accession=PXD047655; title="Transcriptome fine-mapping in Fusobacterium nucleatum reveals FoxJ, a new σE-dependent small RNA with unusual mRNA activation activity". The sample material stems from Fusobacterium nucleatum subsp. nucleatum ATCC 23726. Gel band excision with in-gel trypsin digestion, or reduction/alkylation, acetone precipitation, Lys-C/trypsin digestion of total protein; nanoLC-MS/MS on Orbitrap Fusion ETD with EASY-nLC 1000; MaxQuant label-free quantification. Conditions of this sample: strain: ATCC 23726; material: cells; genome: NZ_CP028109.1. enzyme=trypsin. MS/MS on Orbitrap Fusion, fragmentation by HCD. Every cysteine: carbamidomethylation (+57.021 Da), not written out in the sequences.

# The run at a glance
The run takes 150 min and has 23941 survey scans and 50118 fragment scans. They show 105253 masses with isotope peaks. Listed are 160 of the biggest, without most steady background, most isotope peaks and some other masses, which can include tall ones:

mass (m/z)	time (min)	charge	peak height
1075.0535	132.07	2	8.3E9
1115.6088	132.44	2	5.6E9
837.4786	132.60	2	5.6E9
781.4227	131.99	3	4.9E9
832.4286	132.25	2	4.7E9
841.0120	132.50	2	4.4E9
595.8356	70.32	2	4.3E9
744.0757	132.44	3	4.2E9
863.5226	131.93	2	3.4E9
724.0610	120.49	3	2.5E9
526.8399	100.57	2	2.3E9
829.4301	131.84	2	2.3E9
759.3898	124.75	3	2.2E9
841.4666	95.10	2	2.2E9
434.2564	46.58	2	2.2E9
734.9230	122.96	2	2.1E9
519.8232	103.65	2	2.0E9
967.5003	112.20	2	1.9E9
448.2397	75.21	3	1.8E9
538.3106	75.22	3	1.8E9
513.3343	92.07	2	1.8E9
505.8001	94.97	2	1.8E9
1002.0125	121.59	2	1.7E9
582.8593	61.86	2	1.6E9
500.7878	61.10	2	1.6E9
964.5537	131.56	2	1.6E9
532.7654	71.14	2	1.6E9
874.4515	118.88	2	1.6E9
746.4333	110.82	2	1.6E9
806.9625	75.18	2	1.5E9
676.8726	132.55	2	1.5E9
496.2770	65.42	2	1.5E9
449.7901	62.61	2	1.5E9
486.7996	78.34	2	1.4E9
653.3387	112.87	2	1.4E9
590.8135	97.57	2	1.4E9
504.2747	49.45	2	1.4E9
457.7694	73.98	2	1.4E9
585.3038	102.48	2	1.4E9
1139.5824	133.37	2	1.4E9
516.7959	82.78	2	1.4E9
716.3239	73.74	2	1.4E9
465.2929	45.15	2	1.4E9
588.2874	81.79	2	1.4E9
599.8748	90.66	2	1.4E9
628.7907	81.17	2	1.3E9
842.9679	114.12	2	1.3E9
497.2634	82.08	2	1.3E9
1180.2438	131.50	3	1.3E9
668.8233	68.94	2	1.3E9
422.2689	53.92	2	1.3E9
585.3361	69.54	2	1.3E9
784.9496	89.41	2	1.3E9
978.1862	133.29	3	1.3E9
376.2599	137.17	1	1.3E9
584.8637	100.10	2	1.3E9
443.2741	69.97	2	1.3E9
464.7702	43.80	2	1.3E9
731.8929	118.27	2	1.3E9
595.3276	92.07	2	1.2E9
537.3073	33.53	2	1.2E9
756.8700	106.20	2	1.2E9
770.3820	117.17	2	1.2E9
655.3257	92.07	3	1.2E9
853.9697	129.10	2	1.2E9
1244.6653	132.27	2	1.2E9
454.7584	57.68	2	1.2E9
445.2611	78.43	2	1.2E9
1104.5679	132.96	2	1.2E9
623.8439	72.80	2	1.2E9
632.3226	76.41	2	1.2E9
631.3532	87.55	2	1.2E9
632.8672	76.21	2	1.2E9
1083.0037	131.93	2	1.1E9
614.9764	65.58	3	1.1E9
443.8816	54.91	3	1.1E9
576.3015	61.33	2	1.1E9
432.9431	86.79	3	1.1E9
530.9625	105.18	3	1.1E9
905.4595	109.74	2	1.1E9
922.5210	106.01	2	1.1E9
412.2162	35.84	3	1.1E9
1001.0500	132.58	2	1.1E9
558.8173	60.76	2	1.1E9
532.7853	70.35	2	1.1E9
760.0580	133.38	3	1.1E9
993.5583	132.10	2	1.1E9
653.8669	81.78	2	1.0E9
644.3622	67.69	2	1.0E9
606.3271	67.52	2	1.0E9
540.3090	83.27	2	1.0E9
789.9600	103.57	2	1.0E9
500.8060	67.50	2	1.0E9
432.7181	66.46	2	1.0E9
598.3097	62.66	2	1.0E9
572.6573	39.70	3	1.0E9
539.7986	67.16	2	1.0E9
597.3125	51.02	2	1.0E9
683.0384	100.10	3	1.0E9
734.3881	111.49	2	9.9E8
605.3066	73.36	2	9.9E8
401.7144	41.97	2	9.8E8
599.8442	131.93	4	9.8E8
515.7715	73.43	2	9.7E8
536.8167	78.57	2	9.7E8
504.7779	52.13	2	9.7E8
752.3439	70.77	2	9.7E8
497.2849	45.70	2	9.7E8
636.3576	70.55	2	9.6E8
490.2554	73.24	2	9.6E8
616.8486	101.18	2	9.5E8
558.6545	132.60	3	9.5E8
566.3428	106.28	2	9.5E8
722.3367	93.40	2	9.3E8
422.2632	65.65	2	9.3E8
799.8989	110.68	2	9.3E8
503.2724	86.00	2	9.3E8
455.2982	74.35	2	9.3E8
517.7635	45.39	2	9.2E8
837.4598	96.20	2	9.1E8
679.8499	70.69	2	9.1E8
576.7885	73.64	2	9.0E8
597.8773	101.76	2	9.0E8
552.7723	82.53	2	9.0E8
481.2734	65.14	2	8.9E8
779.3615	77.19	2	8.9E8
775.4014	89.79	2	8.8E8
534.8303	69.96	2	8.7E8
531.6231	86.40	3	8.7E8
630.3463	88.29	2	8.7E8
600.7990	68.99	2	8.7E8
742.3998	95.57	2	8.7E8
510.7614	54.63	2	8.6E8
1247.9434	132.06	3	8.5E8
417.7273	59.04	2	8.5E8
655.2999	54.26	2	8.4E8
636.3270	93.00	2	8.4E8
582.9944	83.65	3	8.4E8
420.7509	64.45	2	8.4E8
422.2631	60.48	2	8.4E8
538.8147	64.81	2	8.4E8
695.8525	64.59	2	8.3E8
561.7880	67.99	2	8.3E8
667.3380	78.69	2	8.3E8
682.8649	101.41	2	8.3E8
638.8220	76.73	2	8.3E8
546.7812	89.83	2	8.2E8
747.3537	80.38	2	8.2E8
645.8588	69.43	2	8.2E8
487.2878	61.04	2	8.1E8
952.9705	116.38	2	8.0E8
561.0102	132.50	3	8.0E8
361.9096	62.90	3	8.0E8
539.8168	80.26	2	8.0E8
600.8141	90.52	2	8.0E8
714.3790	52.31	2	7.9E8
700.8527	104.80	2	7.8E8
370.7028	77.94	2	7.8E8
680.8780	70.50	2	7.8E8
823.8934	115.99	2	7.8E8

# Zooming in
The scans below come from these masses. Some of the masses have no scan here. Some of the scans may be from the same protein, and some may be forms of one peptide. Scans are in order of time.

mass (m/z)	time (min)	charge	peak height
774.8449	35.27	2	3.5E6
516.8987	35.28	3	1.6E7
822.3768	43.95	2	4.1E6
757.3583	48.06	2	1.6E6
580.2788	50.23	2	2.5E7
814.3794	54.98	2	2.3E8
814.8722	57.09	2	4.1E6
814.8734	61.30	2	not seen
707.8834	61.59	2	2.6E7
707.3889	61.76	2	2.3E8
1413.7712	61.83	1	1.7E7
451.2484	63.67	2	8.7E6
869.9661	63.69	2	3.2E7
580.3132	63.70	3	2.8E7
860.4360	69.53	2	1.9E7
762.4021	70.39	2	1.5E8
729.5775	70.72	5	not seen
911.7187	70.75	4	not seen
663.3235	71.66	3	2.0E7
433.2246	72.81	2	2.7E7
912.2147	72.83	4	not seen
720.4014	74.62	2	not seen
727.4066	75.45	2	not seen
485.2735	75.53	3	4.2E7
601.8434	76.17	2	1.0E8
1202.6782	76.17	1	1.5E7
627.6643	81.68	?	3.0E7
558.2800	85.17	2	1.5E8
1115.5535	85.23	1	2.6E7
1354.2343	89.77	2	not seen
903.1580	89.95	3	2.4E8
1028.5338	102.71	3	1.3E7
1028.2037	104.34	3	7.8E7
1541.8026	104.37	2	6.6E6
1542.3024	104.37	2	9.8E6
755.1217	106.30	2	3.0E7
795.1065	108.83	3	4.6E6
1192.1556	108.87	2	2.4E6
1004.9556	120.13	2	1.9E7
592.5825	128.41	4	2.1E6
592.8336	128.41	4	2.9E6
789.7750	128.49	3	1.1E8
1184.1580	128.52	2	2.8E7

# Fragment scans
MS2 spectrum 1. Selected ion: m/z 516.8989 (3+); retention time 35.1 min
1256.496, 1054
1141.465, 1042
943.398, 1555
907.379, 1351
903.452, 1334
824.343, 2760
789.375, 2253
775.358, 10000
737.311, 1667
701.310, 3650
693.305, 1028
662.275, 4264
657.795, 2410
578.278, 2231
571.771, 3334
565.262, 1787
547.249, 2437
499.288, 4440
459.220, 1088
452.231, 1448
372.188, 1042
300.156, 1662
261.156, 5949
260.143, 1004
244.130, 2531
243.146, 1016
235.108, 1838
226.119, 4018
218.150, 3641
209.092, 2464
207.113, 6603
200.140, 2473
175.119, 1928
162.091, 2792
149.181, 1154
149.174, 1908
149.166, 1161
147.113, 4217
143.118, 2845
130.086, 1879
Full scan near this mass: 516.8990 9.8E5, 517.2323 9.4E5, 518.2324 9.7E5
Putative peptide: FSGDGK[Methyl]SYDTSENK, probability 0.85
Source protein: Autotransporter beta-domain protein (HMPREF0397_1283, D5RDJ8)
Assigned peaks:
147.113	y1+
261.156	y2+
578.278	y5+
693.305	y6+
943.398	y8+
571.771	y10++
657.795	y12++
701.310	y13++
235.108	b2+
130.086	y1-NH3+
243.146	y2-H2O+
244.130	y2-NH3+
372.188	y3-H2O+
459.220	y4-H2O+
207.113	a2+

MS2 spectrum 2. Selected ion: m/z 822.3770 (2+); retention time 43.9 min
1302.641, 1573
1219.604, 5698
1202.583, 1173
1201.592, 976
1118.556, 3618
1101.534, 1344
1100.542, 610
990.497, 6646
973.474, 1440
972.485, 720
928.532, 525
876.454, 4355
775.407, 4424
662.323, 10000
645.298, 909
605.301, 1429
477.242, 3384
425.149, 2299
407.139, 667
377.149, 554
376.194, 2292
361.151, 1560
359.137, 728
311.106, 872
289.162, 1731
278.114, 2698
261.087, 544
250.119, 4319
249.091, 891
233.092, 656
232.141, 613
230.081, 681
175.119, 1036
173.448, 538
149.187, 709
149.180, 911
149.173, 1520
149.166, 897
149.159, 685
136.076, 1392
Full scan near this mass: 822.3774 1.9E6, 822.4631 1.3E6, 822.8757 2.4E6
Putative peptide: NYM[Oxidation]TQNTLGQTSGGR, probability 0.99
Source protein: Autotransporter beta-domain protein (HMPREF0397_1283, D5RDJ8)
Assigned peaks:
175.119	y1+
232.141	y2+
289.162	y3+
376.194	y4+
477.242	y5+
605.301	y6+
662.323	y7+
775.407	y8+
876.454	y9+
990.497	y10+
1118.556	y11+
1219.604	y12+
278.114	b2+
425.149	b3+
645.298	y7-NH3+
972.485	y10-H2O+
973.474	y10-NH3+
1100.542	y11-H2O+
1101.534	y11-NH3+
1201.592	y12-H2O+
1202.583	y12-NH3+
1302.641	y13-CH4SO+
261.087	b2-NH3+
361.151	b3-CH4SO+
407.139	b3-H2O+
250.119	a2+
249.091	int. M[Oxidation]T
311.106	int. YM[Oxidation]
359.137	int. M[Oxidation]TQ-H2O
377.149	int. M[Oxidation]TQ
136.076	immonium Y

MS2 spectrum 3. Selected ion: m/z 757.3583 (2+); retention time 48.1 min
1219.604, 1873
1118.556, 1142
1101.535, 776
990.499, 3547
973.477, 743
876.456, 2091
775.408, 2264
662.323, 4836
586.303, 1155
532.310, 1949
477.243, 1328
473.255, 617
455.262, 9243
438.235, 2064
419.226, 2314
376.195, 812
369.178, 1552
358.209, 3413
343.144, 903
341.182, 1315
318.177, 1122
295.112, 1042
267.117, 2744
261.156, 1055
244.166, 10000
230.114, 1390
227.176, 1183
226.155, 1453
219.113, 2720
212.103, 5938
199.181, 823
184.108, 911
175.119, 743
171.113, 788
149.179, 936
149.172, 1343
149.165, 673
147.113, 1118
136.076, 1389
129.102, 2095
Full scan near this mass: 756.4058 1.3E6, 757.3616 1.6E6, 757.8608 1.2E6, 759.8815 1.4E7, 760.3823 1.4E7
Compared with scan 2, this peptide measures about 130.04 Da lighter. Recurring here: that scan's y4+, y5+, y7+, y8+, y9+, y10+, y11+ and y12+. Moved by the same mass: scan 2's b3+ to 295.112 (b2+ here).
Putative peptide: YMTQNTLGQTSGGR, probability 0.99
Source protein: Autotransporter beta-domain protein (HMPREF0397_1283, D5RDJ8)
Assigned peaks:
175.119	y1+
376.195	y4+
477.243	y5+
662.323	y7+
775.408	y8+
876.456	y9+
990.499	y10+
1118.556	y11+
1219.604	y12+
295.112	b2+
973.477	y10-NH3+
1101.535	y11-NH3+
267.117	a2+
136.076	immonium Y

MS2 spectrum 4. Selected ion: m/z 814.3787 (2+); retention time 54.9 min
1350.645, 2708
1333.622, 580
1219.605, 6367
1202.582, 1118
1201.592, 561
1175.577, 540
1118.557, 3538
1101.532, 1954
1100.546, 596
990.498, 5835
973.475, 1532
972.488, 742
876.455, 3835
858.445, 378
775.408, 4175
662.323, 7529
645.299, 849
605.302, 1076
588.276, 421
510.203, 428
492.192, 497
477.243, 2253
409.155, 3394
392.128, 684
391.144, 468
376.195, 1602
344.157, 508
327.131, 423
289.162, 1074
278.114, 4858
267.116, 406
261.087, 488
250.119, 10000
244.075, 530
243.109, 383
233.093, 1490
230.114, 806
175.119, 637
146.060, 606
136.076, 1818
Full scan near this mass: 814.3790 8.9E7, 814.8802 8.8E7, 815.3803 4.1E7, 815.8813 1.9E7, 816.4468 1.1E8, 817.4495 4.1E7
Against scan 2, this peptide measures about 16.00 Da lighter. Recurring here: scan 2's y5+, y6+, y7+, y8+, y9+, y10+, y11+ and y12+. Moved by the same mass: that scan's b3+ to 409.155.
Putative peptide: NYMTQNTLGQTSGGR, probability 0.99
Source protein: Autotransporter beta-domain protein (HMPREF0397_1283, D5RDJ8)
Assigned peaks:
175.119	y1+
289.162	y3+
376.195	y4+
477.243	y5+
605.302	y6+
662.323	y7+
775.408	y8+
876.455	y9+
990.498	y10+
1118.557	y11+
1219.605	y12+
1350.645	y13+
278.114	b2+
409.155	b3+
510.203	b4+
588.276	y6-NH3+
645.299	y7-NH3+
858.445	y9-H2O+
972.488	y10-H2O+
973.475	y10-NH3+
1100.546	y11-H2O+
1101.532	y11-NH3+
1201.592	y12-H2O+
1202.582	y12-NH3+
1333.622	y13-NH3+
261.087	b2-NH3+
391.144	b3-H2O+
392.128	b3-NH3+
492.192	b4-H2O+
250.119	a2+
230.114	int. TQ
243.109	int. QN
344.157	int. TQN
136.076	immonium Y

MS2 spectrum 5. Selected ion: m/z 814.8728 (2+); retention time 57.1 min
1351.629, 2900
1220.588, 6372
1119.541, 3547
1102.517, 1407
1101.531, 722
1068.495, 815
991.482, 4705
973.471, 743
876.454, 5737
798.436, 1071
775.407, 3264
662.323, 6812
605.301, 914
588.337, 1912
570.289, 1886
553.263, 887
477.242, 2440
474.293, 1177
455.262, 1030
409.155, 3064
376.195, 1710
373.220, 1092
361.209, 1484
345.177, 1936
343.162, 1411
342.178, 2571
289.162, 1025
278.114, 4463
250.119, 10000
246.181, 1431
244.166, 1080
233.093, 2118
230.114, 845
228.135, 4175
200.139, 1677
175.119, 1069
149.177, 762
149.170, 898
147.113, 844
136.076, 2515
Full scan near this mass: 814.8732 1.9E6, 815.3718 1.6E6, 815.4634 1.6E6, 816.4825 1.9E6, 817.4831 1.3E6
Compared with scan 4, the neutral mass is about 0.99 Da heavier. The peaks in common include scan 4's y1+, y3+, y4+, y5+, y6+, y7+, y8+ and y9+. Shifted by that mass: that scan's y10+ to 991.482, y11+ to 1119.541, y12+ to 1220.588, y13+ to 1351.629.
Putative peptide: NYMTQN[Deamidated]TLGQTSGGR, probability 0.99
Source protein: Autotransporter beta-domain protein (HMPREF0397_1283, D5RDJ8)
Assigned peaks:
175.119	y1+
289.162	y3+
376.195	y4+
477.242	y5+
605.301	y6+
662.323	y7+
775.407	y8+
876.454	y9+
991.482	y10+
1119.541	y11+
1220.588	y12+
1351.629	y13+
278.114	b2+
409.155	b3+
973.471	y10-H2O+
1101.531	y11-H2O+
1102.517	y11-NH3+
250.119	a2+
230.114	int. TQ
136.076	immonium Y

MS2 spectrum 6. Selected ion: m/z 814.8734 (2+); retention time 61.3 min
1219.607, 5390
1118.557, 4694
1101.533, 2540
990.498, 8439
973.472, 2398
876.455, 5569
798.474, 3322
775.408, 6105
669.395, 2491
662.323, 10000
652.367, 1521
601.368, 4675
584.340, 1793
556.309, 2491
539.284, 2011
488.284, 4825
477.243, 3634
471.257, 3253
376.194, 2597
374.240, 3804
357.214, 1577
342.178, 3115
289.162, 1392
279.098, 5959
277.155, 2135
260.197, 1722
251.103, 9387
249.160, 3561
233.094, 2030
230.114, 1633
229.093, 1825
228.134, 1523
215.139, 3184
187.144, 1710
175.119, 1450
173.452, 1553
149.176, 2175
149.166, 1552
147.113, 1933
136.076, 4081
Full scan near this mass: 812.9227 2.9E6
The same precursor as scan 5, but 4 min later. A modification may sit on another residue here, which would move the fragments between the two sites. The peaks in common include that scan's y1+, y3+, y4+, y5+, y7+, y8+ and y9+.
Putative peptide: N[Deamidated]YMTQNTLGQTSGGR, probability 0.95
Source protein: Autotransporter beta-domain protein (HMPREF0397_1283, D5RDJ8)
Assigned peaks:
175.119	y1+
289.162	y3+
376.194	y4+
477.243	y5+
662.323	y7+
775.408	y8+
876.455	y9+
990.498	y10+
1118.557	y11+
1219.607	y12+
279.098	b2+
973.472	y10-NH3+
1101.533	y11-NH3+
251.103	a2+
187.144	int. TL-CO
215.139	int. TL
230.114	int. TQ
233.094	int. MT
136.076	immonium Y

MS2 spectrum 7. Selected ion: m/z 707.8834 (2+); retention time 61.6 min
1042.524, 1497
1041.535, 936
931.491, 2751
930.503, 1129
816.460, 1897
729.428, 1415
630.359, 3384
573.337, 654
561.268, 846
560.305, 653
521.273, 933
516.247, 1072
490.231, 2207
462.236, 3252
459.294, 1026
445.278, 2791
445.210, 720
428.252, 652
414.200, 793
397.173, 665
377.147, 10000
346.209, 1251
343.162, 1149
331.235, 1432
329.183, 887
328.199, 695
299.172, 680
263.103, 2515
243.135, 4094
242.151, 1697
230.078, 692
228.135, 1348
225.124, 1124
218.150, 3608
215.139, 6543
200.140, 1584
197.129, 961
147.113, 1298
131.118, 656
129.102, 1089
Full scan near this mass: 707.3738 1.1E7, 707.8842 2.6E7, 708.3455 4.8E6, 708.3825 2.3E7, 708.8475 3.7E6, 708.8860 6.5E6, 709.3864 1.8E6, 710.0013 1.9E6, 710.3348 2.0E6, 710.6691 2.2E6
Putative peptide: EIIQN[Deamidated]SVGNLQAK, probability 0.98
Source protein: Autotransporter beta-domain protein (HMPREF0397_1283, D5RDJ8)
Assigned peaks:
147.113	y1+
218.150	y2+
346.209	y3+
459.294	y4+
573.337	y5+
630.359	y6+
729.428	y7+
816.460	y8+
931.491	y9+
243.135	b2+
129.102	y1-H2O+
200.140	y2-H2O+
328.199	y3-H2O+
329.183	y3-NH3+
1041.535	y10-H2O+
1042.524	y10-NH3+
521.273	y10-H2O++
225.124	b2-H2O+
215.139	a2+
228.135	int. NL
242.151	int. IQ

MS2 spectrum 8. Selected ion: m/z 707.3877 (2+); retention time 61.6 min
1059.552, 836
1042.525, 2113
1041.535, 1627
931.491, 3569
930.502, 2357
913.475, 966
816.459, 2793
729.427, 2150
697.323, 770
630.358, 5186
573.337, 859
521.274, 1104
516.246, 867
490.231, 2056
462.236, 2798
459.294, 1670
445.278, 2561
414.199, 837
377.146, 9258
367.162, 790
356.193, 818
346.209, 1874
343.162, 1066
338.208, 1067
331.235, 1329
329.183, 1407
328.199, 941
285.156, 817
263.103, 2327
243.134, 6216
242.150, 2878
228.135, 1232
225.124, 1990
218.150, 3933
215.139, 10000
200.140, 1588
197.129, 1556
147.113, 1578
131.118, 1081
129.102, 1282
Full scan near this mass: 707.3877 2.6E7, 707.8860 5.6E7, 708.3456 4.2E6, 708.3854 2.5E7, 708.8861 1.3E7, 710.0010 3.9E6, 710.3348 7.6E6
Compared with scan 7, the neutral mass is about 0.99 Da lighter. The peaks in common include that scan's y1+, y2+, y3+, y4+, y5+, y6+, y7+ and y8+. Shifted by that mass: that scan's y9+ to 930.502.
Putative peptide: EIIQNSVGNLQAK, probability 0.99
Source protein: Autotransporter beta-domain protein (HMPREF0397_1283, D5RDJ8)
Assigned peaks:
147.113	y1+
218.150	y2+
346.209	y3+
459.294	y4+
573.337	y5+
630.358	y6+
729.427	y7+
816.459	y8+
930.502	y9+
243.134	b2+
129.102	y1-H2O+
200.140	y2-H2O+
328.199	y3-H2O+
329.183	y3-NH3+
913.475	y9-NH3+
1041.535	y10-NH3+
521.274	y10-NH3++
225.124	b2-H2O+
338.208	b3-H2O+
215.139	a2+
228.135	int. NL
242.150	int. IQ
285.156	int. GNL
356.193	int. IQN

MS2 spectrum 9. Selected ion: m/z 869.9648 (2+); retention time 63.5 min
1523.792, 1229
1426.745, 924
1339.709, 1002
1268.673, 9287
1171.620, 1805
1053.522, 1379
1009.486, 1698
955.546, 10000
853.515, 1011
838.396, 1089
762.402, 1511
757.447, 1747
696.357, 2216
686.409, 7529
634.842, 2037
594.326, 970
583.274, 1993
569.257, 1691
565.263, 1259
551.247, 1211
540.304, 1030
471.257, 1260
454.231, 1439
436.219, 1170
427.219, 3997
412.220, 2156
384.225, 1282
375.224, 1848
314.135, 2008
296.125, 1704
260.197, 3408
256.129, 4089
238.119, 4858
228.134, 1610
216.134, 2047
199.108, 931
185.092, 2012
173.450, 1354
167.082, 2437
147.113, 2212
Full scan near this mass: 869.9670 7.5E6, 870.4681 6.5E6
Putative peptide: SKPSAPSEPTAPTIDIK, probability 0.99
Source protein: Autotransporter beta-domain protein (HMPREF0397_1283, D5RDJ8)
Assigned peaks:
147.113	y1+
260.197	y2+
375.224	y3+
686.409	y6+
757.447	y7+
955.546	y9+
1171.620	y11+
1268.673	y12+
634.842	y12++
1339.709	y13+
1426.745	y14+
1523.792	y15+
762.402	y15++
216.134	b2+
471.257	b5+
1053.522	b11+
199.108	b2-NH3+
454.231	b5-NH3+
167.082	int. PS-H2O
185.092	int. PS
238.119	int. PSA-H2O
256.129	int. PSA
296.125	int. PSE-H2O
314.135	int. PSE
384.225	int. KPSA
427.219	int. PTID
540.304	int. PTIDI
569.257	int. PSAPSE
583.274	int. PSEPTA

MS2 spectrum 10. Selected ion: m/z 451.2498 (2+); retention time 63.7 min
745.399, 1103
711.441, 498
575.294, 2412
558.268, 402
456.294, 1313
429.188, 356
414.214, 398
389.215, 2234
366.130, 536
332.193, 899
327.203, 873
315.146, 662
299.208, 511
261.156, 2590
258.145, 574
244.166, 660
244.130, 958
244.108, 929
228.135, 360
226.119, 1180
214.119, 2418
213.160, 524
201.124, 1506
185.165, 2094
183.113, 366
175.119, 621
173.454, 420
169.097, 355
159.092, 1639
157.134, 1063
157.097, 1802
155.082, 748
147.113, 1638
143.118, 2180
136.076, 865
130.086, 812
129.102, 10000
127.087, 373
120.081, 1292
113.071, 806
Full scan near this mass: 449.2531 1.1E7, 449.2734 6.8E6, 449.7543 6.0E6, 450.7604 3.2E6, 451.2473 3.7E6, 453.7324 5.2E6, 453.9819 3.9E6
Putative peptide: GVGIWGANK, probability 0.99
Source protein: a variant or close relative of Autotransporter beta-domain protein (HMPREF0397_1283, D5RDJ8)
Assigned peaks:
147.113	y1+
261.156	y2+
332.193	y3+
389.215	y4+
575.294	y5+
745.399	y7+
157.097	b2+
214.119	b3+
327.203	b4+
130.086	y1-NH3+
244.130	y2-NH3+
558.268	y5-NH3+
129.102	a2+
299.208	a4+
244.108	int. WG
315.146	int. WGA
414.214	int. GIWG
429.188	int. WGAN
159.092	immonium W

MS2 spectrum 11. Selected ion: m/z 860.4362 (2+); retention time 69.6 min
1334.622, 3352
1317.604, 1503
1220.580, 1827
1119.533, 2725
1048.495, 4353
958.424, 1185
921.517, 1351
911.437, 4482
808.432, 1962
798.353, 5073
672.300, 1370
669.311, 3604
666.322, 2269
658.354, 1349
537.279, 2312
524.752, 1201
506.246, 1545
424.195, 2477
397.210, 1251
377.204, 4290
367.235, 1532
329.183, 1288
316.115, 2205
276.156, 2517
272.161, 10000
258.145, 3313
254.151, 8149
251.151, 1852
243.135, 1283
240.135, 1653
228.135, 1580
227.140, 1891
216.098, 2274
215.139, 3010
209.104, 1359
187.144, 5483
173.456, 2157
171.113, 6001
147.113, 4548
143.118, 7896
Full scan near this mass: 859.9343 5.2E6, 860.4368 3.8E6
Putative peptide: GITINTAHIEYETEK picked at isotope +1, probability 0.90
Source protein: Elongation factor Tu (tuf, Q8R603)
Assigned peaks:
147.113	y1+
276.156	y2+
377.204	y3+
506.246	y4+
669.311	y5+
798.353	y6+
911.437	y7+
1048.495	y8+
524.752	y8++
1119.533	y9+
1220.580	y10+
1334.622	y11+
171.113	b2+
272.161	b3+
808.432	b8+
921.517	b9+
258.145	y2-H2O+
1317.604	y11-NH3+
254.151	b3-H2O+
367.235	b4-H2O+
143.118	a2+
187.144	int. IT-CO
209.104	int. AH
215.139	int. IT
216.098	int. NT
228.135	int. IN
243.135	int. IE
251.151	int. HI
329.183	int. TIN
424.195	int. NTAH

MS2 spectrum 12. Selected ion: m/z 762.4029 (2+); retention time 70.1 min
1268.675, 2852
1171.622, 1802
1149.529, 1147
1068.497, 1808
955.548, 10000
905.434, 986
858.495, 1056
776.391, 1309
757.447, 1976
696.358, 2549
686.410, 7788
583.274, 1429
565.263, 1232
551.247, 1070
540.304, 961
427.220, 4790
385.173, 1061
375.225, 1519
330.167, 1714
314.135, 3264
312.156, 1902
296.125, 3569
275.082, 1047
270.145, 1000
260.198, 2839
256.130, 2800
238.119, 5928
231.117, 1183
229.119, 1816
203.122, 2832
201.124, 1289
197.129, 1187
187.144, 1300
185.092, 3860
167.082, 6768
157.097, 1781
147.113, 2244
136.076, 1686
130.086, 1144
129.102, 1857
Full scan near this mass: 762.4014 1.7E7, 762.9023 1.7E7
Relative to scan 9, the neutral mass is about 215.12 Da lighter. Recurring here: that scan's y1+, y2+, y3+, y6+, y7+, y9+, y11+ and y12+. Shifted by that mass: that scan's b5+ to 256.130 (b3+ here).
Putative peptide: PSAPSEPTAPTIDIK, probability 0.99
Source protein: Autotransporter beta-domain protein (HMPREF0397_1283, D5RDJ8)
Assigned peaks:
147.113	y1+
260.198	y2+
375.225	y3+
686.410	y6+
757.447	y7+
858.495	y8+
955.548	y9+
1171.622	y11+
1268.675	y12+
185.092	b2+
256.130	b3+
129.102	y1-H2O+
130.086	y1-NH3+
167.082	b2-H2O+
238.119	b3-H2O+
551.247	b6-H2O+
157.097	a2+
201.124	int. ID-CO
229.119	int. ID
270.145	int. PTA
296.125	int. PSE-H2O
312.156	int. TID-H2O
314.135	int. PSE
330.167	int. TID
385.173	int. APSE
427.220	int. PTID
540.304	int. PTIDI
583.274	int. PSEPTA

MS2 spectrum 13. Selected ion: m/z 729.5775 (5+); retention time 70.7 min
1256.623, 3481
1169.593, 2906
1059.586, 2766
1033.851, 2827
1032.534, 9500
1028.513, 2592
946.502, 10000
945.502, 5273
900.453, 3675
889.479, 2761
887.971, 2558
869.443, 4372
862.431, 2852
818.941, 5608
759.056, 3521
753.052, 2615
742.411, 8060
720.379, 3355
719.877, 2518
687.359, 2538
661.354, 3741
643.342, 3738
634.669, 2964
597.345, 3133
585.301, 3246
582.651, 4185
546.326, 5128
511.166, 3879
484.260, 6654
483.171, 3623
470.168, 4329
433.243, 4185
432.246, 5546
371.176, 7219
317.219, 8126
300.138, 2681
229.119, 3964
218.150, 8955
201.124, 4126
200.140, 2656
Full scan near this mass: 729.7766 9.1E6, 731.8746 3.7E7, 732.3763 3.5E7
Putative peptide: GISGKEGIFGIYAK[Methyl]NSHAGATSNISHSGNIDLSQAK, probability 0.35
Source protein: a variant or close relative of Autotransporter beta-domain protein (HMPREF0397_1283, D5RDJ8), if the peptide is right
Assigned peaks:
218.150	y2+
433.243	y4+
546.326	y5+
661.354	y6+
945.502	y9+
1032.534	y10+
1169.593	y11+
585.301	y11++
1256.623	y12+
900.453	y18++
862.431	y25+++
742.411	b8+
889.479	b9+
946.502	b10+
1059.586	b11+
818.941	b16++
634.669	b19+++
759.056	b23+++
200.140	y2-H2O+
201.124	y2-NH3+
643.342	y6-H2O+
229.119	int. ID

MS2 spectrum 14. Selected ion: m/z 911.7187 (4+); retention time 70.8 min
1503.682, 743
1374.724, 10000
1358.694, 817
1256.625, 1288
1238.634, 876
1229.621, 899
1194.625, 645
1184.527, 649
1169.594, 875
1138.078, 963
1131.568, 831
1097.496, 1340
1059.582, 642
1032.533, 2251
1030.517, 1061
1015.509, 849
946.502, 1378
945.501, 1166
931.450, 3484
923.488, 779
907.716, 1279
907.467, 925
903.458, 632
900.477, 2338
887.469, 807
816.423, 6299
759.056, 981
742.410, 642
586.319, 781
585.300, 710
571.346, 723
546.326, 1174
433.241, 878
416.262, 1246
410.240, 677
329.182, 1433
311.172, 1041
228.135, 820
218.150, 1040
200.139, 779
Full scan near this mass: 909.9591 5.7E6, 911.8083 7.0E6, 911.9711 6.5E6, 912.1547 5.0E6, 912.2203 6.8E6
Putative peptide: GISGKEGIFGIYAK[Methyl]NSHAGATSNISHSGNIDLSQAK, probability 0.35
Source protein: a variant or close relative of Autotransporter beta-domain protein (HMPREF0397_1283, D5RDJ8), if the peptide is right
Assigned peaks:
218.150	y2+
433.241	y4+
546.326	y5+
945.501	y9+
1032.533	y10+
1169.594	y11+
585.300	y11++
1256.625	y12+
742.410	b8+
946.502	b10+
1059.582	b11+
887.469	b17++
1138.078	b23++
759.056	b23+++
1194.625	b24++
200.139	y2-H2O+
329.182	y3-NH3+
1015.509	y10-NH3+
1229.621	b25-NH3++
907.467	precursor-NH3++++
907.716	precursor-NH3++++ iso1

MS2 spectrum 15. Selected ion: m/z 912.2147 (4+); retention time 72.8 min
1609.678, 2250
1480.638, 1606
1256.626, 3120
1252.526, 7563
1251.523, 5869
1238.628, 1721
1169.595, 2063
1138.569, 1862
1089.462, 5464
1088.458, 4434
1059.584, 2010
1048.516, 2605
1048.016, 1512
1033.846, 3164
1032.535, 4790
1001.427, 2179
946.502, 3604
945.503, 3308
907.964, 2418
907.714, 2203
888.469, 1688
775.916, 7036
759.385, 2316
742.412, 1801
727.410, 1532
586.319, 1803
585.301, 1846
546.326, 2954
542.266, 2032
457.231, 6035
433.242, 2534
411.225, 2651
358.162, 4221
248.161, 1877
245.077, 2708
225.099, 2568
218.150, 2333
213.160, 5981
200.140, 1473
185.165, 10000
Putative peptide: unknown

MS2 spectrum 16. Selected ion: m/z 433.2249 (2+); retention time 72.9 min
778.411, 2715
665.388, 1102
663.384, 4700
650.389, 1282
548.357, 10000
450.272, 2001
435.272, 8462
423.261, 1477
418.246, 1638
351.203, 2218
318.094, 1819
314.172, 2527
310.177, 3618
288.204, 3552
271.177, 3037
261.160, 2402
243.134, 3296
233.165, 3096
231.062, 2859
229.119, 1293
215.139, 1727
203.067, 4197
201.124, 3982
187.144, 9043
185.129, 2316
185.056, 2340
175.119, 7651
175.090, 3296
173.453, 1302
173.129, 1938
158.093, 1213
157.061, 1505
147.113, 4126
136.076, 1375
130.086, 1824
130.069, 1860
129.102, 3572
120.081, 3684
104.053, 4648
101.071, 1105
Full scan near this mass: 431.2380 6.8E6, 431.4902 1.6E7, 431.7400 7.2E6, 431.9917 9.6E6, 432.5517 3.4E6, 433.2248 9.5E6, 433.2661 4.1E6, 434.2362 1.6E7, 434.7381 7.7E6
Putative peptide: SDDLFLR, probability 0.99
Source protein: Autotransporter beta-domain protein (HMPREF0397_1283, D5RDJ8) (or a close relative)
Assigned peaks:
175.119	y1+
288.204	y2+
435.272	y3+
548.357	y4+
663.384	y5+
778.411	y6+
203.067	b2+
318.094	b3+
158.093	y1-NH3+
271.177	y2-NH3+
418.246	y3-NH3+
185.056	b2-H2O+
201.124	int. DL-CO
229.119	int. DL
231.062	int. DD
233.165	int. LF-CO
261.160	int. LF
120.081	immonium F

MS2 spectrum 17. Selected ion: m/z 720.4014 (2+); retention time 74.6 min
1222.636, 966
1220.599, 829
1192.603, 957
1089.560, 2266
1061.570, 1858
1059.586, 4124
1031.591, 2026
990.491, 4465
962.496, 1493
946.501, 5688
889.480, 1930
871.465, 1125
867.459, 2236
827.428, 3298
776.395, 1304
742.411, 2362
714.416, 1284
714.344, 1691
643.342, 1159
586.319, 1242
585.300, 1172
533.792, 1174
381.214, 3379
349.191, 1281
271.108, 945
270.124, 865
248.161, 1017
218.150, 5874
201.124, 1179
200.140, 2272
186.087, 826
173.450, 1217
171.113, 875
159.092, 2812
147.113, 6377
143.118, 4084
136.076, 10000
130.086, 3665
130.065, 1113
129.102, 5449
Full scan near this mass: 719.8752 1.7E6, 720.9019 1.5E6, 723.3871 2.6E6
Putative peptide: GISGKEGIFGIYAK, probability 0.99
Source protein: a variant or close relative of Autotransporter beta-domain protein (HMPREF0397_1283, D5RDJ8)
Assigned peaks:
147.113	y1+
218.150	y2+
381.214	y3+
171.113	b2+
742.411	b8+
889.480	b9+
946.501	b10+
1059.586	b11+
129.102	y1-H2O+
130.086	y1-NH3+
200.140	y2-H2O+
201.124	y2-NH3+
871.465	b9-H2O+
143.118	a2+
714.416	a8+
1031.591	a11+
136.076	immonium Y

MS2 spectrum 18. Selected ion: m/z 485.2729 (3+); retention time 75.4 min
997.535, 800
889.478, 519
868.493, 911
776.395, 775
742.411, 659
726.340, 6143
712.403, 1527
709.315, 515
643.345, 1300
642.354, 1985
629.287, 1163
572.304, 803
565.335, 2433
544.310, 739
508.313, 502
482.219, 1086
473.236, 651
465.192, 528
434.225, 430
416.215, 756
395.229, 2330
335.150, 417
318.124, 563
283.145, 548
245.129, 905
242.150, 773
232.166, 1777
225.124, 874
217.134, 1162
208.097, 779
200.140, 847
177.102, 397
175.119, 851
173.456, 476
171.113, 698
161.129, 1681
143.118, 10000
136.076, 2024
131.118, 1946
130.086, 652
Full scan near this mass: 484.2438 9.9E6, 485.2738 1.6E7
Putative peptide: unknown

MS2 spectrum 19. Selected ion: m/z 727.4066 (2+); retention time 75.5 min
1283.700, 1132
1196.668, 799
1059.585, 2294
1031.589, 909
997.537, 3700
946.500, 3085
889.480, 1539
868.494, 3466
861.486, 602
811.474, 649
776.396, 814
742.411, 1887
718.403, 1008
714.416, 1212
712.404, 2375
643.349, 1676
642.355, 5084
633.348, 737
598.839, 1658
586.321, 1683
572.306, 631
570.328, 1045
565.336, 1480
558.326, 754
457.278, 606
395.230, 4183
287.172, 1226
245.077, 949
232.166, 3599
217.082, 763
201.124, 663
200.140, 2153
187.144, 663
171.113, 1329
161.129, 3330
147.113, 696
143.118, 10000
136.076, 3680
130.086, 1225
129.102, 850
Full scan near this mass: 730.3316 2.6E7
Putative peptide: none found

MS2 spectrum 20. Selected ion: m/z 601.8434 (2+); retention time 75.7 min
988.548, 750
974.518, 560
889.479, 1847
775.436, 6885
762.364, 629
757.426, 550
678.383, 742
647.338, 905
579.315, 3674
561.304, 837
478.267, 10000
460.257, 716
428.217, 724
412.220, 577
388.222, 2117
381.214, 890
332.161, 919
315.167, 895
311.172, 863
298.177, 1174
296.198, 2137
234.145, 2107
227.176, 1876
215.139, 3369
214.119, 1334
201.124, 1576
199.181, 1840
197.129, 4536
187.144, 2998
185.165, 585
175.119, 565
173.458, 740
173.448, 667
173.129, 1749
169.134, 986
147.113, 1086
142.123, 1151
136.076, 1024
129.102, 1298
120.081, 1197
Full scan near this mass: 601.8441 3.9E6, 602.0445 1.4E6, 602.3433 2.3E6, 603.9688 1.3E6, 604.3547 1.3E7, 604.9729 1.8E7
Putative peptide: ITVNPVTPFSK, probability 0.99
Source protein: Autotransporter beta-domain protein (HMPREF0397_1283, D5RDJ8)
Assigned peaks:
147.113	y1+
234.145	y2+
381.214	y3+
478.267	y4+
579.315	y5+
678.383	y6+
775.436	y7+
388.222	y7++
889.479	y8+
988.548	y9+
215.139	b2+
129.102	y1-H2O+
460.257	y4-H2O+
561.304	y5-H2O+
757.426	y7-H2O+
197.129	b2-H2O+
296.198	b3-H2O+
187.144	a2+
173.129	int. TV-CO
201.124	int. TV
214.119	int. VN
298.177	int. PVT
311.172	int. VNP
315.167	int. TVN
332.161	int. PFS
412.220	int. TVNP
120.081	immonium F

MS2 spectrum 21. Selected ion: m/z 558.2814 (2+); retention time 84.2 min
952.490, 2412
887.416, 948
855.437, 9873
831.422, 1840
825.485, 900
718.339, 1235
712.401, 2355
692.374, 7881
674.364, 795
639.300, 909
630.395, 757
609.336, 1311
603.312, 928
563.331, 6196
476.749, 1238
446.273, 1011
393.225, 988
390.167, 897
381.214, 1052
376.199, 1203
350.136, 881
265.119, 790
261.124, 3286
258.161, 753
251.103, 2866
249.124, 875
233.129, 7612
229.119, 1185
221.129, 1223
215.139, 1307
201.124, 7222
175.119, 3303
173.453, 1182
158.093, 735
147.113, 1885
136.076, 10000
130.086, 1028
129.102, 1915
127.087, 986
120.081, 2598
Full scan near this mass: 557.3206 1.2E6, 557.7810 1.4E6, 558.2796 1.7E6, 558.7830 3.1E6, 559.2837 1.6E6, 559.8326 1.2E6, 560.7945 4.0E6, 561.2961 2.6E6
Putative peptide: YPYEGIFAR, probability 0.99
Source protein: Autotransporter beta-domain protein (HMPREF0397_1283, D5RDJ8)
Assigned peaks:
175.119	y1+
393.225	y3+
563.331	y5+
692.374	y6+
855.437	y7+
952.490	y8+
476.749	y8++
261.124	b2+
158.093	y1-NH3+
376.199	y3-NH3+
674.364	y6-H2O+
233.129	a2+
350.136	int. YEG
390.167	int. PYE
120.081	immonium F
136.076	immonium Y

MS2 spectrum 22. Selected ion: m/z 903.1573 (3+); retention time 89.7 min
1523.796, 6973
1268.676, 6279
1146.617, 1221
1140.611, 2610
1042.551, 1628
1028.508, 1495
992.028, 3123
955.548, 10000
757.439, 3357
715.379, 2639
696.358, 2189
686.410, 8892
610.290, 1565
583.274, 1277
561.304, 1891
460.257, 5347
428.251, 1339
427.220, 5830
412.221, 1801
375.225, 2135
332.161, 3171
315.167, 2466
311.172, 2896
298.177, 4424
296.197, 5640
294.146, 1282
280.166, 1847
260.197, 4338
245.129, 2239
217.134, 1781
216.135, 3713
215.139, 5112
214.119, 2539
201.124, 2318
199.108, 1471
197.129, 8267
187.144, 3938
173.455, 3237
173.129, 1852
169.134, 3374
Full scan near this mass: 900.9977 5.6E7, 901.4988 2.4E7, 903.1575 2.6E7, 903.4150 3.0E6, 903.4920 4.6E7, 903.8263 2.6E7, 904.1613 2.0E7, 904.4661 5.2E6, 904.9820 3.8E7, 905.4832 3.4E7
Relative to scan 9, the neutral mass is about 968.54 Da heavier. Recurring here: scan 9's y2+, y3+, y6+, y9+, y12+ and y15+.
Putative peptide: ITVNPVTPFSKPSAPSEPTAPTIDIK, probability 0.90
Source protein: Autotransporter beta-domain protein (HMPREF0397_1283, D5RDJ8)
Assigned peaks:
260.197	y2+
375.225	y3+
686.410	y6+
955.548	y9+
1268.676	y12+
1523.796	y15+
992.028	y19++
1042.551	y20++
1140.611	y22++
215.139	b2+
428.251	b4+
197.129	b2-H2O+
296.197	b3-H2O+
187.144	a2+
173.129	int. TV-CO
199.108	int. TP
201.124	int. TV
214.119	int. VN
216.135	int. SK
217.134	int. PF-CO
245.129	int. PF
280.166	int. PVT-H2O
298.177	int. PVT
311.172	int. VNP
315.167	int. TVN
332.161	int. PFS
412.221	int. TVNP
427.220	int. PTID
460.257	int. PFSK
583.274	int. PSEPTA

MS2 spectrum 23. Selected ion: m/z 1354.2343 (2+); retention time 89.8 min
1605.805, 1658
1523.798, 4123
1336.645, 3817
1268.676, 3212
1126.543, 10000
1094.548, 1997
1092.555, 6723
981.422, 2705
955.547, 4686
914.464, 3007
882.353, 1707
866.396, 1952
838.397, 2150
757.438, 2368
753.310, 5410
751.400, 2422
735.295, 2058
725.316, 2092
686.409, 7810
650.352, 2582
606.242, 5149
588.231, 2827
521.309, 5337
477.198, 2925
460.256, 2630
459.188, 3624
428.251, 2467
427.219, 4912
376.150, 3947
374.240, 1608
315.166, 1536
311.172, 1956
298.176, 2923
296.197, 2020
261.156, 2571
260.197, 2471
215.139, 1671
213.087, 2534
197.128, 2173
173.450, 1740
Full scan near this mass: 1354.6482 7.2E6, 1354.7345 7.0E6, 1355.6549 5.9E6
Same neutral mass as scan 22, at another charge and at about the same time. The peaks in common include scan 22's b2+, b4+, y2+, y6+, y9+, y12+ and y15+.
Putative peptide: ITVNPVTPFSKPSAPSEPTAPTIDIK, probability 0.90
Source protein: Autotransporter beta-domain protein (HMPREF0397_1283, D5RDJ8)
Assigned peaks:
260.197	y2+
686.409	y6+
955.547	y9+
1268.676	y12+
1523.798	y15+
215.139	b2+
428.251	b4+
197.128	b2-H2O+
296.197	b3-H2O+
298.176	int. PVT
311.172	int. VNP
315.166	int. TVN
427.219	int. PTID
460.256	int. PFSK

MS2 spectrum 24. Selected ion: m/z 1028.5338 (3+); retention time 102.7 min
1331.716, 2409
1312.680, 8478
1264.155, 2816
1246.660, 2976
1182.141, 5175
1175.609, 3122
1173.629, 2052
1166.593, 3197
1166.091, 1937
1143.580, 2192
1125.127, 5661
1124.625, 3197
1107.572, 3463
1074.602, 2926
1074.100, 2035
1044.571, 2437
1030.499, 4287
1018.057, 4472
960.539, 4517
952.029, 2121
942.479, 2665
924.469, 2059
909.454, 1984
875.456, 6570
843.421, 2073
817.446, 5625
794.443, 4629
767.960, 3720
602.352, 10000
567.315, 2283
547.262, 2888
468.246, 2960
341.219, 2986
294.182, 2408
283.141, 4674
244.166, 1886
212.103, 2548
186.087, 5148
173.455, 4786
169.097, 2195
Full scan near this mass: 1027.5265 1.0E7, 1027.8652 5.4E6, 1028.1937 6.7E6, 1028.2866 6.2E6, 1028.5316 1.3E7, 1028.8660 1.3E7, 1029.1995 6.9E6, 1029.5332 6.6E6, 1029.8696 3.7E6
Putative peptide: GSNYGLENTLN[Deamidated]QQEPIVQIELGASVRPR, probability 0.85
Source protein: Autotransporter beta-domain protein (HMPREF0397_1283, D5RDJ8)
Assigned peaks:
767.960	y14++
960.539	y17++
1018.057	y18++
1074.602	y19++
1125.127	y20++
1182.141	y21++
1246.660	y22++
1331.716	y24++
952.029	y17-NH3++
1173.629	y21-NH3++
341.219	int. IVQ
468.246	int. QEPI

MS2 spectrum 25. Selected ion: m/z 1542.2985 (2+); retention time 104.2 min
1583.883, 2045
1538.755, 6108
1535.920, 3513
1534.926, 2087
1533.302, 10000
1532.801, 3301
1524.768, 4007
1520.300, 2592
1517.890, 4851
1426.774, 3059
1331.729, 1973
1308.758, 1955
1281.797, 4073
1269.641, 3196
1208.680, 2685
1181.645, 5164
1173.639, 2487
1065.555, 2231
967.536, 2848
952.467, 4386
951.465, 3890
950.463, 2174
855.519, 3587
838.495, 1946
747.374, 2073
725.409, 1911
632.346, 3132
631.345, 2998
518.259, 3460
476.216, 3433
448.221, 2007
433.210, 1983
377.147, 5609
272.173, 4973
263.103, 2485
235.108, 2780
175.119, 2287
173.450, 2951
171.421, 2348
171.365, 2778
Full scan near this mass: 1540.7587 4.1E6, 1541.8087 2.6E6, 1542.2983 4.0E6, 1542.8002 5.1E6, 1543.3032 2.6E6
Putative peptide: GSNYGLENTLNQQEPIVQIELGASVRPR picked at isotope +1, probability 0.45
Source protein: Autotransporter beta-domain protein (HMPREF0397_1283, D5RDJ8), if the peptide is right
Assigned peaks:
175.119	y1+
272.173	y2+
855.519	y8+
1534.926	y14+
1181.645	y21++
725.409	y7-NH3+
838.495	y8-NH3+
967.536	y9-NH3+
1208.680	y11-NH3+
1517.890	y14-NH3+
1532.801	precursor-H2O++
1533.302	precursor-NH3++
448.221	int. NYGL
1535.920	y14+ iso1

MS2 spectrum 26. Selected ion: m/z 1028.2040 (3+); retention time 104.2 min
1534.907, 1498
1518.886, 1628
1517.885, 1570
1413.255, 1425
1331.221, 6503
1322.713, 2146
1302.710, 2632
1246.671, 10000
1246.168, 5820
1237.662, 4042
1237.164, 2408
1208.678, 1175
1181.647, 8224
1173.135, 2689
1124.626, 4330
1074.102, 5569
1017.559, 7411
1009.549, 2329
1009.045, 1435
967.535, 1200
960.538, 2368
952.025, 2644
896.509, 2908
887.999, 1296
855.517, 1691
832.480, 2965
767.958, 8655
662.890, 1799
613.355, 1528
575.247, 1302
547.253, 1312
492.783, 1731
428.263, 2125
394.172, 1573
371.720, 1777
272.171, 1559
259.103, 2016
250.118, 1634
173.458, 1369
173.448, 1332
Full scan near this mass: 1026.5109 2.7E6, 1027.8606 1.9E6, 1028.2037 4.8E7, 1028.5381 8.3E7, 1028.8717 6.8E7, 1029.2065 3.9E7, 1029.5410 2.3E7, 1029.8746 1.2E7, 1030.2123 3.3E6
Compared with scan 24, this peptide measures about 0.99 Da lighter. Shared peaks include that scan's y14++ and y17++. Shifted by that mass, divided by the ion's charge: scan 24's y18++ to 1017.559, y19++ to 1074.102, y20++ to 1124.626, y21++ to 1181.647, y22++ to 1246.168.
Putative peptide: GSNYGLENTLNQQEPIVQIELGASVRPR, probability 0.99
Source protein: Autotransporter beta-domain protein (HMPREF0397_1283, D5RDJ8)
Assigned peaks:
272.171	y2+
371.720	y7++
855.517	y8+
428.263	y8++
492.783	y9++
613.355	y11++
662.890	y12++
1534.907	y14+
767.958	y14++
832.480	y15++
896.509	y16++
960.538	y17++
1017.559	y18++
1074.102	y19++
1124.626	y20++
1181.647	y21++
1246.168	y22++
1302.710	y23++
1331.221	y24++
259.103	b3+
967.535	y9-NH3+
1208.678	y11-NH3+
1517.885	y14-NH3+
887.999	y16-NH3++
952.025	y17-NH3++
1009.045	y18-NH3++
1173.135	y21-NH3++
1237.164	y22-H2O++
1237.662	y22-NH3++
1322.713	y24-NH3++
575.247	b6-NH3+
1009.549	y18-NH3++ iso1
1246.671	y22++ iso1
1518.886	y14-NH3+ iso1

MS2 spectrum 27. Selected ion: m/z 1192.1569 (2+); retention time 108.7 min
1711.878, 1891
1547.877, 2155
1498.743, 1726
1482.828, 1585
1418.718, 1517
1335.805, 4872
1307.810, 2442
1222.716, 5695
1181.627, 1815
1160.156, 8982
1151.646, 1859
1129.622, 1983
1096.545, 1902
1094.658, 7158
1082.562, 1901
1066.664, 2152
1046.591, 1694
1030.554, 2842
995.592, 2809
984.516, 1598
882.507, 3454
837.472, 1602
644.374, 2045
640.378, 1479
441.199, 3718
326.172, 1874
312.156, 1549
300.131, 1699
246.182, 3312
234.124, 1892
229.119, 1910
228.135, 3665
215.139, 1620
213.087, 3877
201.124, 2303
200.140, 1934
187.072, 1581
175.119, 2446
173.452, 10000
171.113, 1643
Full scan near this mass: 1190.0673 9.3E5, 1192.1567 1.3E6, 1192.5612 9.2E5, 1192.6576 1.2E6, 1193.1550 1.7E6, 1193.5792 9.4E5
Putative peptide: ALEGLRLELVQLM[Oxidation]EQGNQVVK, probability 0.90
Source protein: Autotransporter beta-domain protein (HMPREF0397_1283, D5RDJ8)
Assigned peaks:
246.182	y2+
644.374	y6+
640.378	b6+
882.507	b8+
995.592	b9+
1094.658	b10+
1222.716	b11+
1335.805	b12+
1482.828	b13+
984.516	y9-CH4SO+
1547.877	b14-CH4SO+
1066.664	a10+
1307.810	a12+
1160.156	precursor-CH4SO++
300.131	int. QGN

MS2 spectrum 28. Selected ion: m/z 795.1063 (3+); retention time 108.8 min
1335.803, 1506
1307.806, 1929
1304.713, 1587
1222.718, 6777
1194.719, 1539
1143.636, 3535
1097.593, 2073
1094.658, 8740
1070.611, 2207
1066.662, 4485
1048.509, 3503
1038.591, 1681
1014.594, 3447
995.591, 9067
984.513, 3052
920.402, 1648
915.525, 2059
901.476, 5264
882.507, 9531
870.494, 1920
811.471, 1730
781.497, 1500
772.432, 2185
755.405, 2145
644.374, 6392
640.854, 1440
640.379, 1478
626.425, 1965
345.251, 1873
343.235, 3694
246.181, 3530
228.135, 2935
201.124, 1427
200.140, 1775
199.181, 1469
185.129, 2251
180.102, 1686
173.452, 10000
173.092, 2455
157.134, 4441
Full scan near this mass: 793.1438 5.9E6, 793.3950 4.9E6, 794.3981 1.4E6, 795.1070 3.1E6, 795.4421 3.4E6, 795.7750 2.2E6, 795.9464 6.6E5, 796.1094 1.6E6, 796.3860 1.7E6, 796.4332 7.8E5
The same neutral mass as scan 27, at another charge and at about the same time. Recurring here: scan 27's b6+, b8+, b9+, b10+, b11+, b12+, y2+ and y6+.
Putative peptide: ALEGLRLELVQLM[Oxidation]EQGNQVVK, probability 0.99
Source protein: Autotransporter beta-domain protein (HMPREF0397_1283, D5RDJ8)
Assigned peaks:
246.181	y2+
345.251	y3+
644.374	y6+
772.432	y7+
901.476	y8+
1048.509	y9+
185.129	b2+
640.379	b6+
882.507	b8+
995.591	b9+
1094.658	b10+
1222.718	b11+
1335.803	b12+
755.405	y7-NH3+
984.513	y9-CH4SO+
1097.593	y10-CH4SO+
157.134	a2+
1066.662	a10+
1194.719	a11+
1307.806	a12+
200.140	int. VQ-CO
228.135	int. VQ

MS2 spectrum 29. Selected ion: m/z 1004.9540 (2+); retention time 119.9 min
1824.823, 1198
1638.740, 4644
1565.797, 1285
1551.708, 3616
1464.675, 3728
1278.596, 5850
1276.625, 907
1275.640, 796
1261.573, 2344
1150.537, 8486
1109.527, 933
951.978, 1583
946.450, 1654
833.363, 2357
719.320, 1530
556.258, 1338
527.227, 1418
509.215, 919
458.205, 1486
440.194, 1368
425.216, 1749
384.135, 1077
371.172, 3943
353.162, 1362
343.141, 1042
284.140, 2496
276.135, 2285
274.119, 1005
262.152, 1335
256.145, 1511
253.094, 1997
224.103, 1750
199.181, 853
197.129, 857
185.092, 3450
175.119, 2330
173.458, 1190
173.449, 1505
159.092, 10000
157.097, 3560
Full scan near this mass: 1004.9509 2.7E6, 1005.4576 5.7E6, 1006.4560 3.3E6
Putative peptide: SPWSSWQFGLNYMYSR, probability 0.99
Source protein: Autotransporter beta-domain protein (HMPREF0397_1283, D5RDJ8)
Assigned peaks:
175.119	y1+
262.152	y2+
425.216	y3+
556.258	y4+
719.320	y5+
833.363	y6+
946.450	y7+
1150.537	y9+
1278.596	y10+
1464.675	y11+
1551.708	y12+
1638.740	y13+
1824.823	y14+
185.092	b2+
371.172	b3+
458.205	b4+
1261.573	y10-NH3+
353.162	b3-H2O+
440.194	b4-H2O+
527.227	b5-H2O+
157.097	a2+
256.145	int. PW-CO
274.119	int. WS
276.135	int. QF
284.140	int. PW
159.092	immonium W

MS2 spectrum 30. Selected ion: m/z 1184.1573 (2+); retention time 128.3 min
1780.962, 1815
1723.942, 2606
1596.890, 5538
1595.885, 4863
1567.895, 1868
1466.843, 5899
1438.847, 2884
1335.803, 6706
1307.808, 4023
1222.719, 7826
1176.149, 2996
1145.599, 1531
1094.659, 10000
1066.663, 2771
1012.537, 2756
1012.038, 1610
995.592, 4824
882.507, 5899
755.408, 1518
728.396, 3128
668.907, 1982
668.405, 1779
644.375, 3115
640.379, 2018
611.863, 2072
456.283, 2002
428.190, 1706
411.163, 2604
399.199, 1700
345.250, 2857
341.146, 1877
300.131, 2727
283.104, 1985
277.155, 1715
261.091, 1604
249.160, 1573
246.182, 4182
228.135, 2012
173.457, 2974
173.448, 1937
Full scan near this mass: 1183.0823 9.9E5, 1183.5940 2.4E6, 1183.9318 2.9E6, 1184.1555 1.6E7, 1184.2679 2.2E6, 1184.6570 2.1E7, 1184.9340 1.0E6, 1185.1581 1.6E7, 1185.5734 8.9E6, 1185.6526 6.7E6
Relative to scan 28, this peptide measures about 16.00 Da lighter. The peaks in common include that scan's b8+, b9+, b10+, b11+, b12+, y2+, y3+ and y6+.
Putative peptide: ALEGLRLELVQLMEQGNQVVK, probability 0.99
Source protein: Autotransporter beta-domain protein (HMPREF0397_1283, D5RDJ8)
Assigned peaks:
246.182	y2+
345.250	y3+
644.375	y6+
1145.599	y10+
640.379	b6+
882.507	b8+
995.592	b9+
1094.659	b10+
1222.719	b11+
611.863	b11++
1335.803	b12+
668.405	b12++
1466.843	b13+
1595.885	b14+
1723.942	b15+
1780.962	b16+
1012.038	b18++
456.283	y4-NH3+
755.408	y7-NH3+
1066.663	a10+
1307.808	a12+
1438.847	a13+
1567.895	a14+
228.135	int. VQ
261.091	int. ME
300.131	int. QGN
399.199	int. GNQV
428.190	int. QGNQ
668.907	b12++ iso1
1012.537	b18++ iso1
1596.890	b14+ iso1

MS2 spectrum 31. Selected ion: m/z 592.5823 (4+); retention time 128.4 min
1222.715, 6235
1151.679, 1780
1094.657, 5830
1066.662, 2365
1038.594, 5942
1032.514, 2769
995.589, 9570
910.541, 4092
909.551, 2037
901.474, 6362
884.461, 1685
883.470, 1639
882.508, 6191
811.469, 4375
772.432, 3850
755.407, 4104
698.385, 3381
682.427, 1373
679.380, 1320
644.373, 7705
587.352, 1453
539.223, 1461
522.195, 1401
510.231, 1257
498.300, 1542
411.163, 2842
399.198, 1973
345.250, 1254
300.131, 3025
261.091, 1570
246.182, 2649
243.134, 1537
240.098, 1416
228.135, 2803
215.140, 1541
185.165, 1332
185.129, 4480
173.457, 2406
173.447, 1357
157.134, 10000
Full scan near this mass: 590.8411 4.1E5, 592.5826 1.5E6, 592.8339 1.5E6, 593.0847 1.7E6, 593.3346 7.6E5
Same neutral mass as scan 30, in a different charge state and at about the same time. Shared peaks include scan 30's b8+, b9+, b10+, b11+, y2+, y3+ and y6+.
Putative peptide: ALEGLRLELVQLMEQGNQVVK, probability 0.99
Source protein: Autotransporter beta-domain protein (HMPREF0397_1283, D5RDJ8)
Assigned peaks:
246.182	y2+
345.250	y3+
587.352	y5+
644.373	y6+
772.432	y7+
901.474	y8+
1032.514	y9+
185.129	b2+
882.508	b8+
995.589	b9+
498.300	b9++
1094.657	b10+
1222.715	b11+
755.407	y7-NH3+
883.470	y8-H2O+
157.134	a2+
1066.662	a10+
215.140	int. LE-CO
228.135	int. VQ
243.134	int. LE
261.091	int. ME
300.131	int. QGN
399.198	int. GNQV

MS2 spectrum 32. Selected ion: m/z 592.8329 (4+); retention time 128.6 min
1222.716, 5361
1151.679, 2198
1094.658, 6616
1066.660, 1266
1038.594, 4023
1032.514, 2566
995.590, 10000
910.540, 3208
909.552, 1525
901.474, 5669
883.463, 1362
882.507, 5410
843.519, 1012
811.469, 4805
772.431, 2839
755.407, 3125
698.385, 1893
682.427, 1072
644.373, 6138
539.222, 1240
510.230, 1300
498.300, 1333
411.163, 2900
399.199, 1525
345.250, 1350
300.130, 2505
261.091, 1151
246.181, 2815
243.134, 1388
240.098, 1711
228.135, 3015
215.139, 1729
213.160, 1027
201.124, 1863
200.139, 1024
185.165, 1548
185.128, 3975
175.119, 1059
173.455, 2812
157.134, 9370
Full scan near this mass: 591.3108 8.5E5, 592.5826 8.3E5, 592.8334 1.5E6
Putative peptide: ALEGLRLELVQLMEQGNQVVK picked at isotope +1, probability 0.99
Source protein: Autotransporter beta-domain protein (HMPREF0397_1283, D5RDJ8)
Assigned peaks:
246.181	y2+
345.250	y3+
644.373	y6+
772.431	y7+
901.474	y8+
1032.514	y9+
185.128	b2+
882.507	b8+
995.590	b9+
498.300	b9++
1094.658	b10+
1222.716	b11+
755.407	y7-NH3+
883.463	y8-H2O+
157.134	a2+
1066.660	a10+
185.165	int. LV-CO
200.139	int. VQ-CO
213.160	int. LV
215.139	int. LE-CO
228.135	int. VQ
243.134	int. LE
261.091	int. ME
300.130	int. QGN
399.199	int. GNQV

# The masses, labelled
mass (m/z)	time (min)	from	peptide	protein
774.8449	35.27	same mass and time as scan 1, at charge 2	FSGDGK[Methyl]SYDTSENK	Autotransporter beta-domain protein (D5RDJ8)
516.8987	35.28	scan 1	FSGDGK[Methyl]SYDTSENK	Autotransporter beta-domain protein (D5RDJ8)
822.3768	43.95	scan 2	NYM[Oxidation]TQNTLGQTSGGR	Autotransporter beta-domain protein (D5RDJ8)
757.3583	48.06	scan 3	YMTQNTLGQTSGGR	Autotransporter beta-domain protein (D5RDJ8)
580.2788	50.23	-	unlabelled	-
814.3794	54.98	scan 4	NYMTQNTLGQTSGGR	Autotransporter beta-domain protein (D5RDJ8)
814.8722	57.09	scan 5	NYMTQN[Deamidated]TLGQTSGGR	Autotransporter beta-domain protein (D5RDJ8)
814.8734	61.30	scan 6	N[Deamidated]YMTQNTLGQTSGGR	Autotransporter beta-domain protein (D5RDJ8)
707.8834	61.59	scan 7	EIIQN[Deamidated]SVGNLQAK	Autotransporter beta-domain protein (D5RDJ8)
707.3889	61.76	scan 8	EIIQNSVGNLQAK	Autotransporter beta-domain protein (D5RDJ8)
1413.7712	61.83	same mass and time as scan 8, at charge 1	EIIQNSVGNLQAK	Autotransporter beta-domain protein (D5RDJ8)
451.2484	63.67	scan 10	GVGIWGANK	a variant or close relative of Autotransporter beta-domain protein (D5RDJ8)
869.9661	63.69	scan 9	SKPSAPSEPTAPTIDIK	Autotransporter beta-domain protein (D5RDJ8)
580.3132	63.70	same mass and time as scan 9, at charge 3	SKPSAPSEPTAPTIDIK	Autotransporter beta-domain protein (D5RDJ8)
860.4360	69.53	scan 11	GITINTAHIEYETEK picked at isotope +1	tuf
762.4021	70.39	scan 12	PSAPSEPTAPTIDIK	Autotransporter beta-domain protein (D5RDJ8)
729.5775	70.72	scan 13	GISGKEGIFGIYAK[Methyl]NSHAGATSNISHSGNIDLSQAK (only a guess)	a variant or close relative of Autotransporter beta-domain protein (D5RDJ8), if the peptide is right
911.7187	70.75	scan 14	GISGKEGIFGIYAK[Methyl]NSHAGATSNISHSGNIDLSQAK (only a guess)	a variant or close relative of Autotransporter beta-domain protein (D5RDJ8), if the peptide is right
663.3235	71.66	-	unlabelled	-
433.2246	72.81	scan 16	SDDLFLR	Autotransporter beta-domain protein (D5RDJ8) (or a close relative)
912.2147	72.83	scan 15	unlabelled	-
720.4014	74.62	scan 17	GISGKEGIFGIYAK	a variant or close relative of Autotransporter beta-domain protein (D5RDJ8)
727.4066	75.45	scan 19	unlabelled	-
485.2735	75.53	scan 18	unlabelled	-
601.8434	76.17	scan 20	ITVNPVTPFSK	Autotransporter beta-domain protein (D5RDJ8)
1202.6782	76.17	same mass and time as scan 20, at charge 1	ITVNPVTPFSK	Autotransporter beta-domain protein (D5RDJ8)
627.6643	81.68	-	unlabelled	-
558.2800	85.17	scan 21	YPYEGIFAR	Autotransporter beta-domain protein (D5RDJ8)
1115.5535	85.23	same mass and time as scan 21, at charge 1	YPYEGIFAR	Autotransporter beta-domain protein (D5RDJ8)
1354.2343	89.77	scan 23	ITVNPVTPFSKPSAPSEPTAPTIDIK	Autotransporter beta-domain protein (D5RDJ8)
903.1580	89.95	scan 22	ITVNPVTPFSKPSAPSEPTAPTIDIK	Autotransporter beta-domain protein (D5RDJ8)
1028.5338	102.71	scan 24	GSNYGLENTLN[Deamidated]QQEPIVQIELGASVRPR	Autotransporter beta-domain protein (D5RDJ8)
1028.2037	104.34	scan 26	GSNYGLENTLNQQEPIVQIELGASVRPR	Autotransporter beta-domain protein (D5RDJ8)
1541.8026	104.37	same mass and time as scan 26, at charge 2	GSNYGLENTLNQQEPIVQIELGASVRPR	Autotransporter beta-domain protein (D5RDJ8)
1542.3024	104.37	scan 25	GSNYGLENTLNQQEPIVQIELGASVRPR picked at isotope +1 (only a guess)	Autotransporter beta-domain protein (D5RDJ8), if the peptide is right
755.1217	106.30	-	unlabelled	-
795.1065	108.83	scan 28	ALEGLRLELVQLM[Oxidation]EQGNQVVK	Autotransporter beta-domain protein (D5RDJ8)
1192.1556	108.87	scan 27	ALEGLRLELVQLM[Oxidation]EQGNQVVK	Autotransporter beta-domain protein (D5RDJ8)
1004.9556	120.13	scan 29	SPWSSWQFGLNYMYSR	Autotransporter beta-domain protein (D5RDJ8)
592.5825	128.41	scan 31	ALEGLRLELVQLMEQGNQVVK	Autotransporter beta-domain protein (D5RDJ8)
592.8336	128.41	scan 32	ALEGLRLELVQLMEQGNQVVK picked at isotope +1	Autotransporter beta-domain protein (D5RDJ8)
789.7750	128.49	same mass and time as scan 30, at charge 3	ALEGLRLELVQLMEQGNQVVK	Autotransporter beta-domain protein (D5RDJ8)
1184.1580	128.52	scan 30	ALEGLRLELVQLMEQGNQVVK	Autotransporter beta-domain protein (D5RDJ8)

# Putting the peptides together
- Scans 1, 2, 3, 4, 5, 6, 7, 8, 9, 10, 12, 16, 17, 20, 21, 22, 23, 24, 26, 27, 28, 29, 30, 31 and 32: 15 peptides of Autotransporter beta-domain protein (HMPREF0397_1283, D5RDJ8) or of its close relatives. Scans 13, 14 and 25 may belong here too.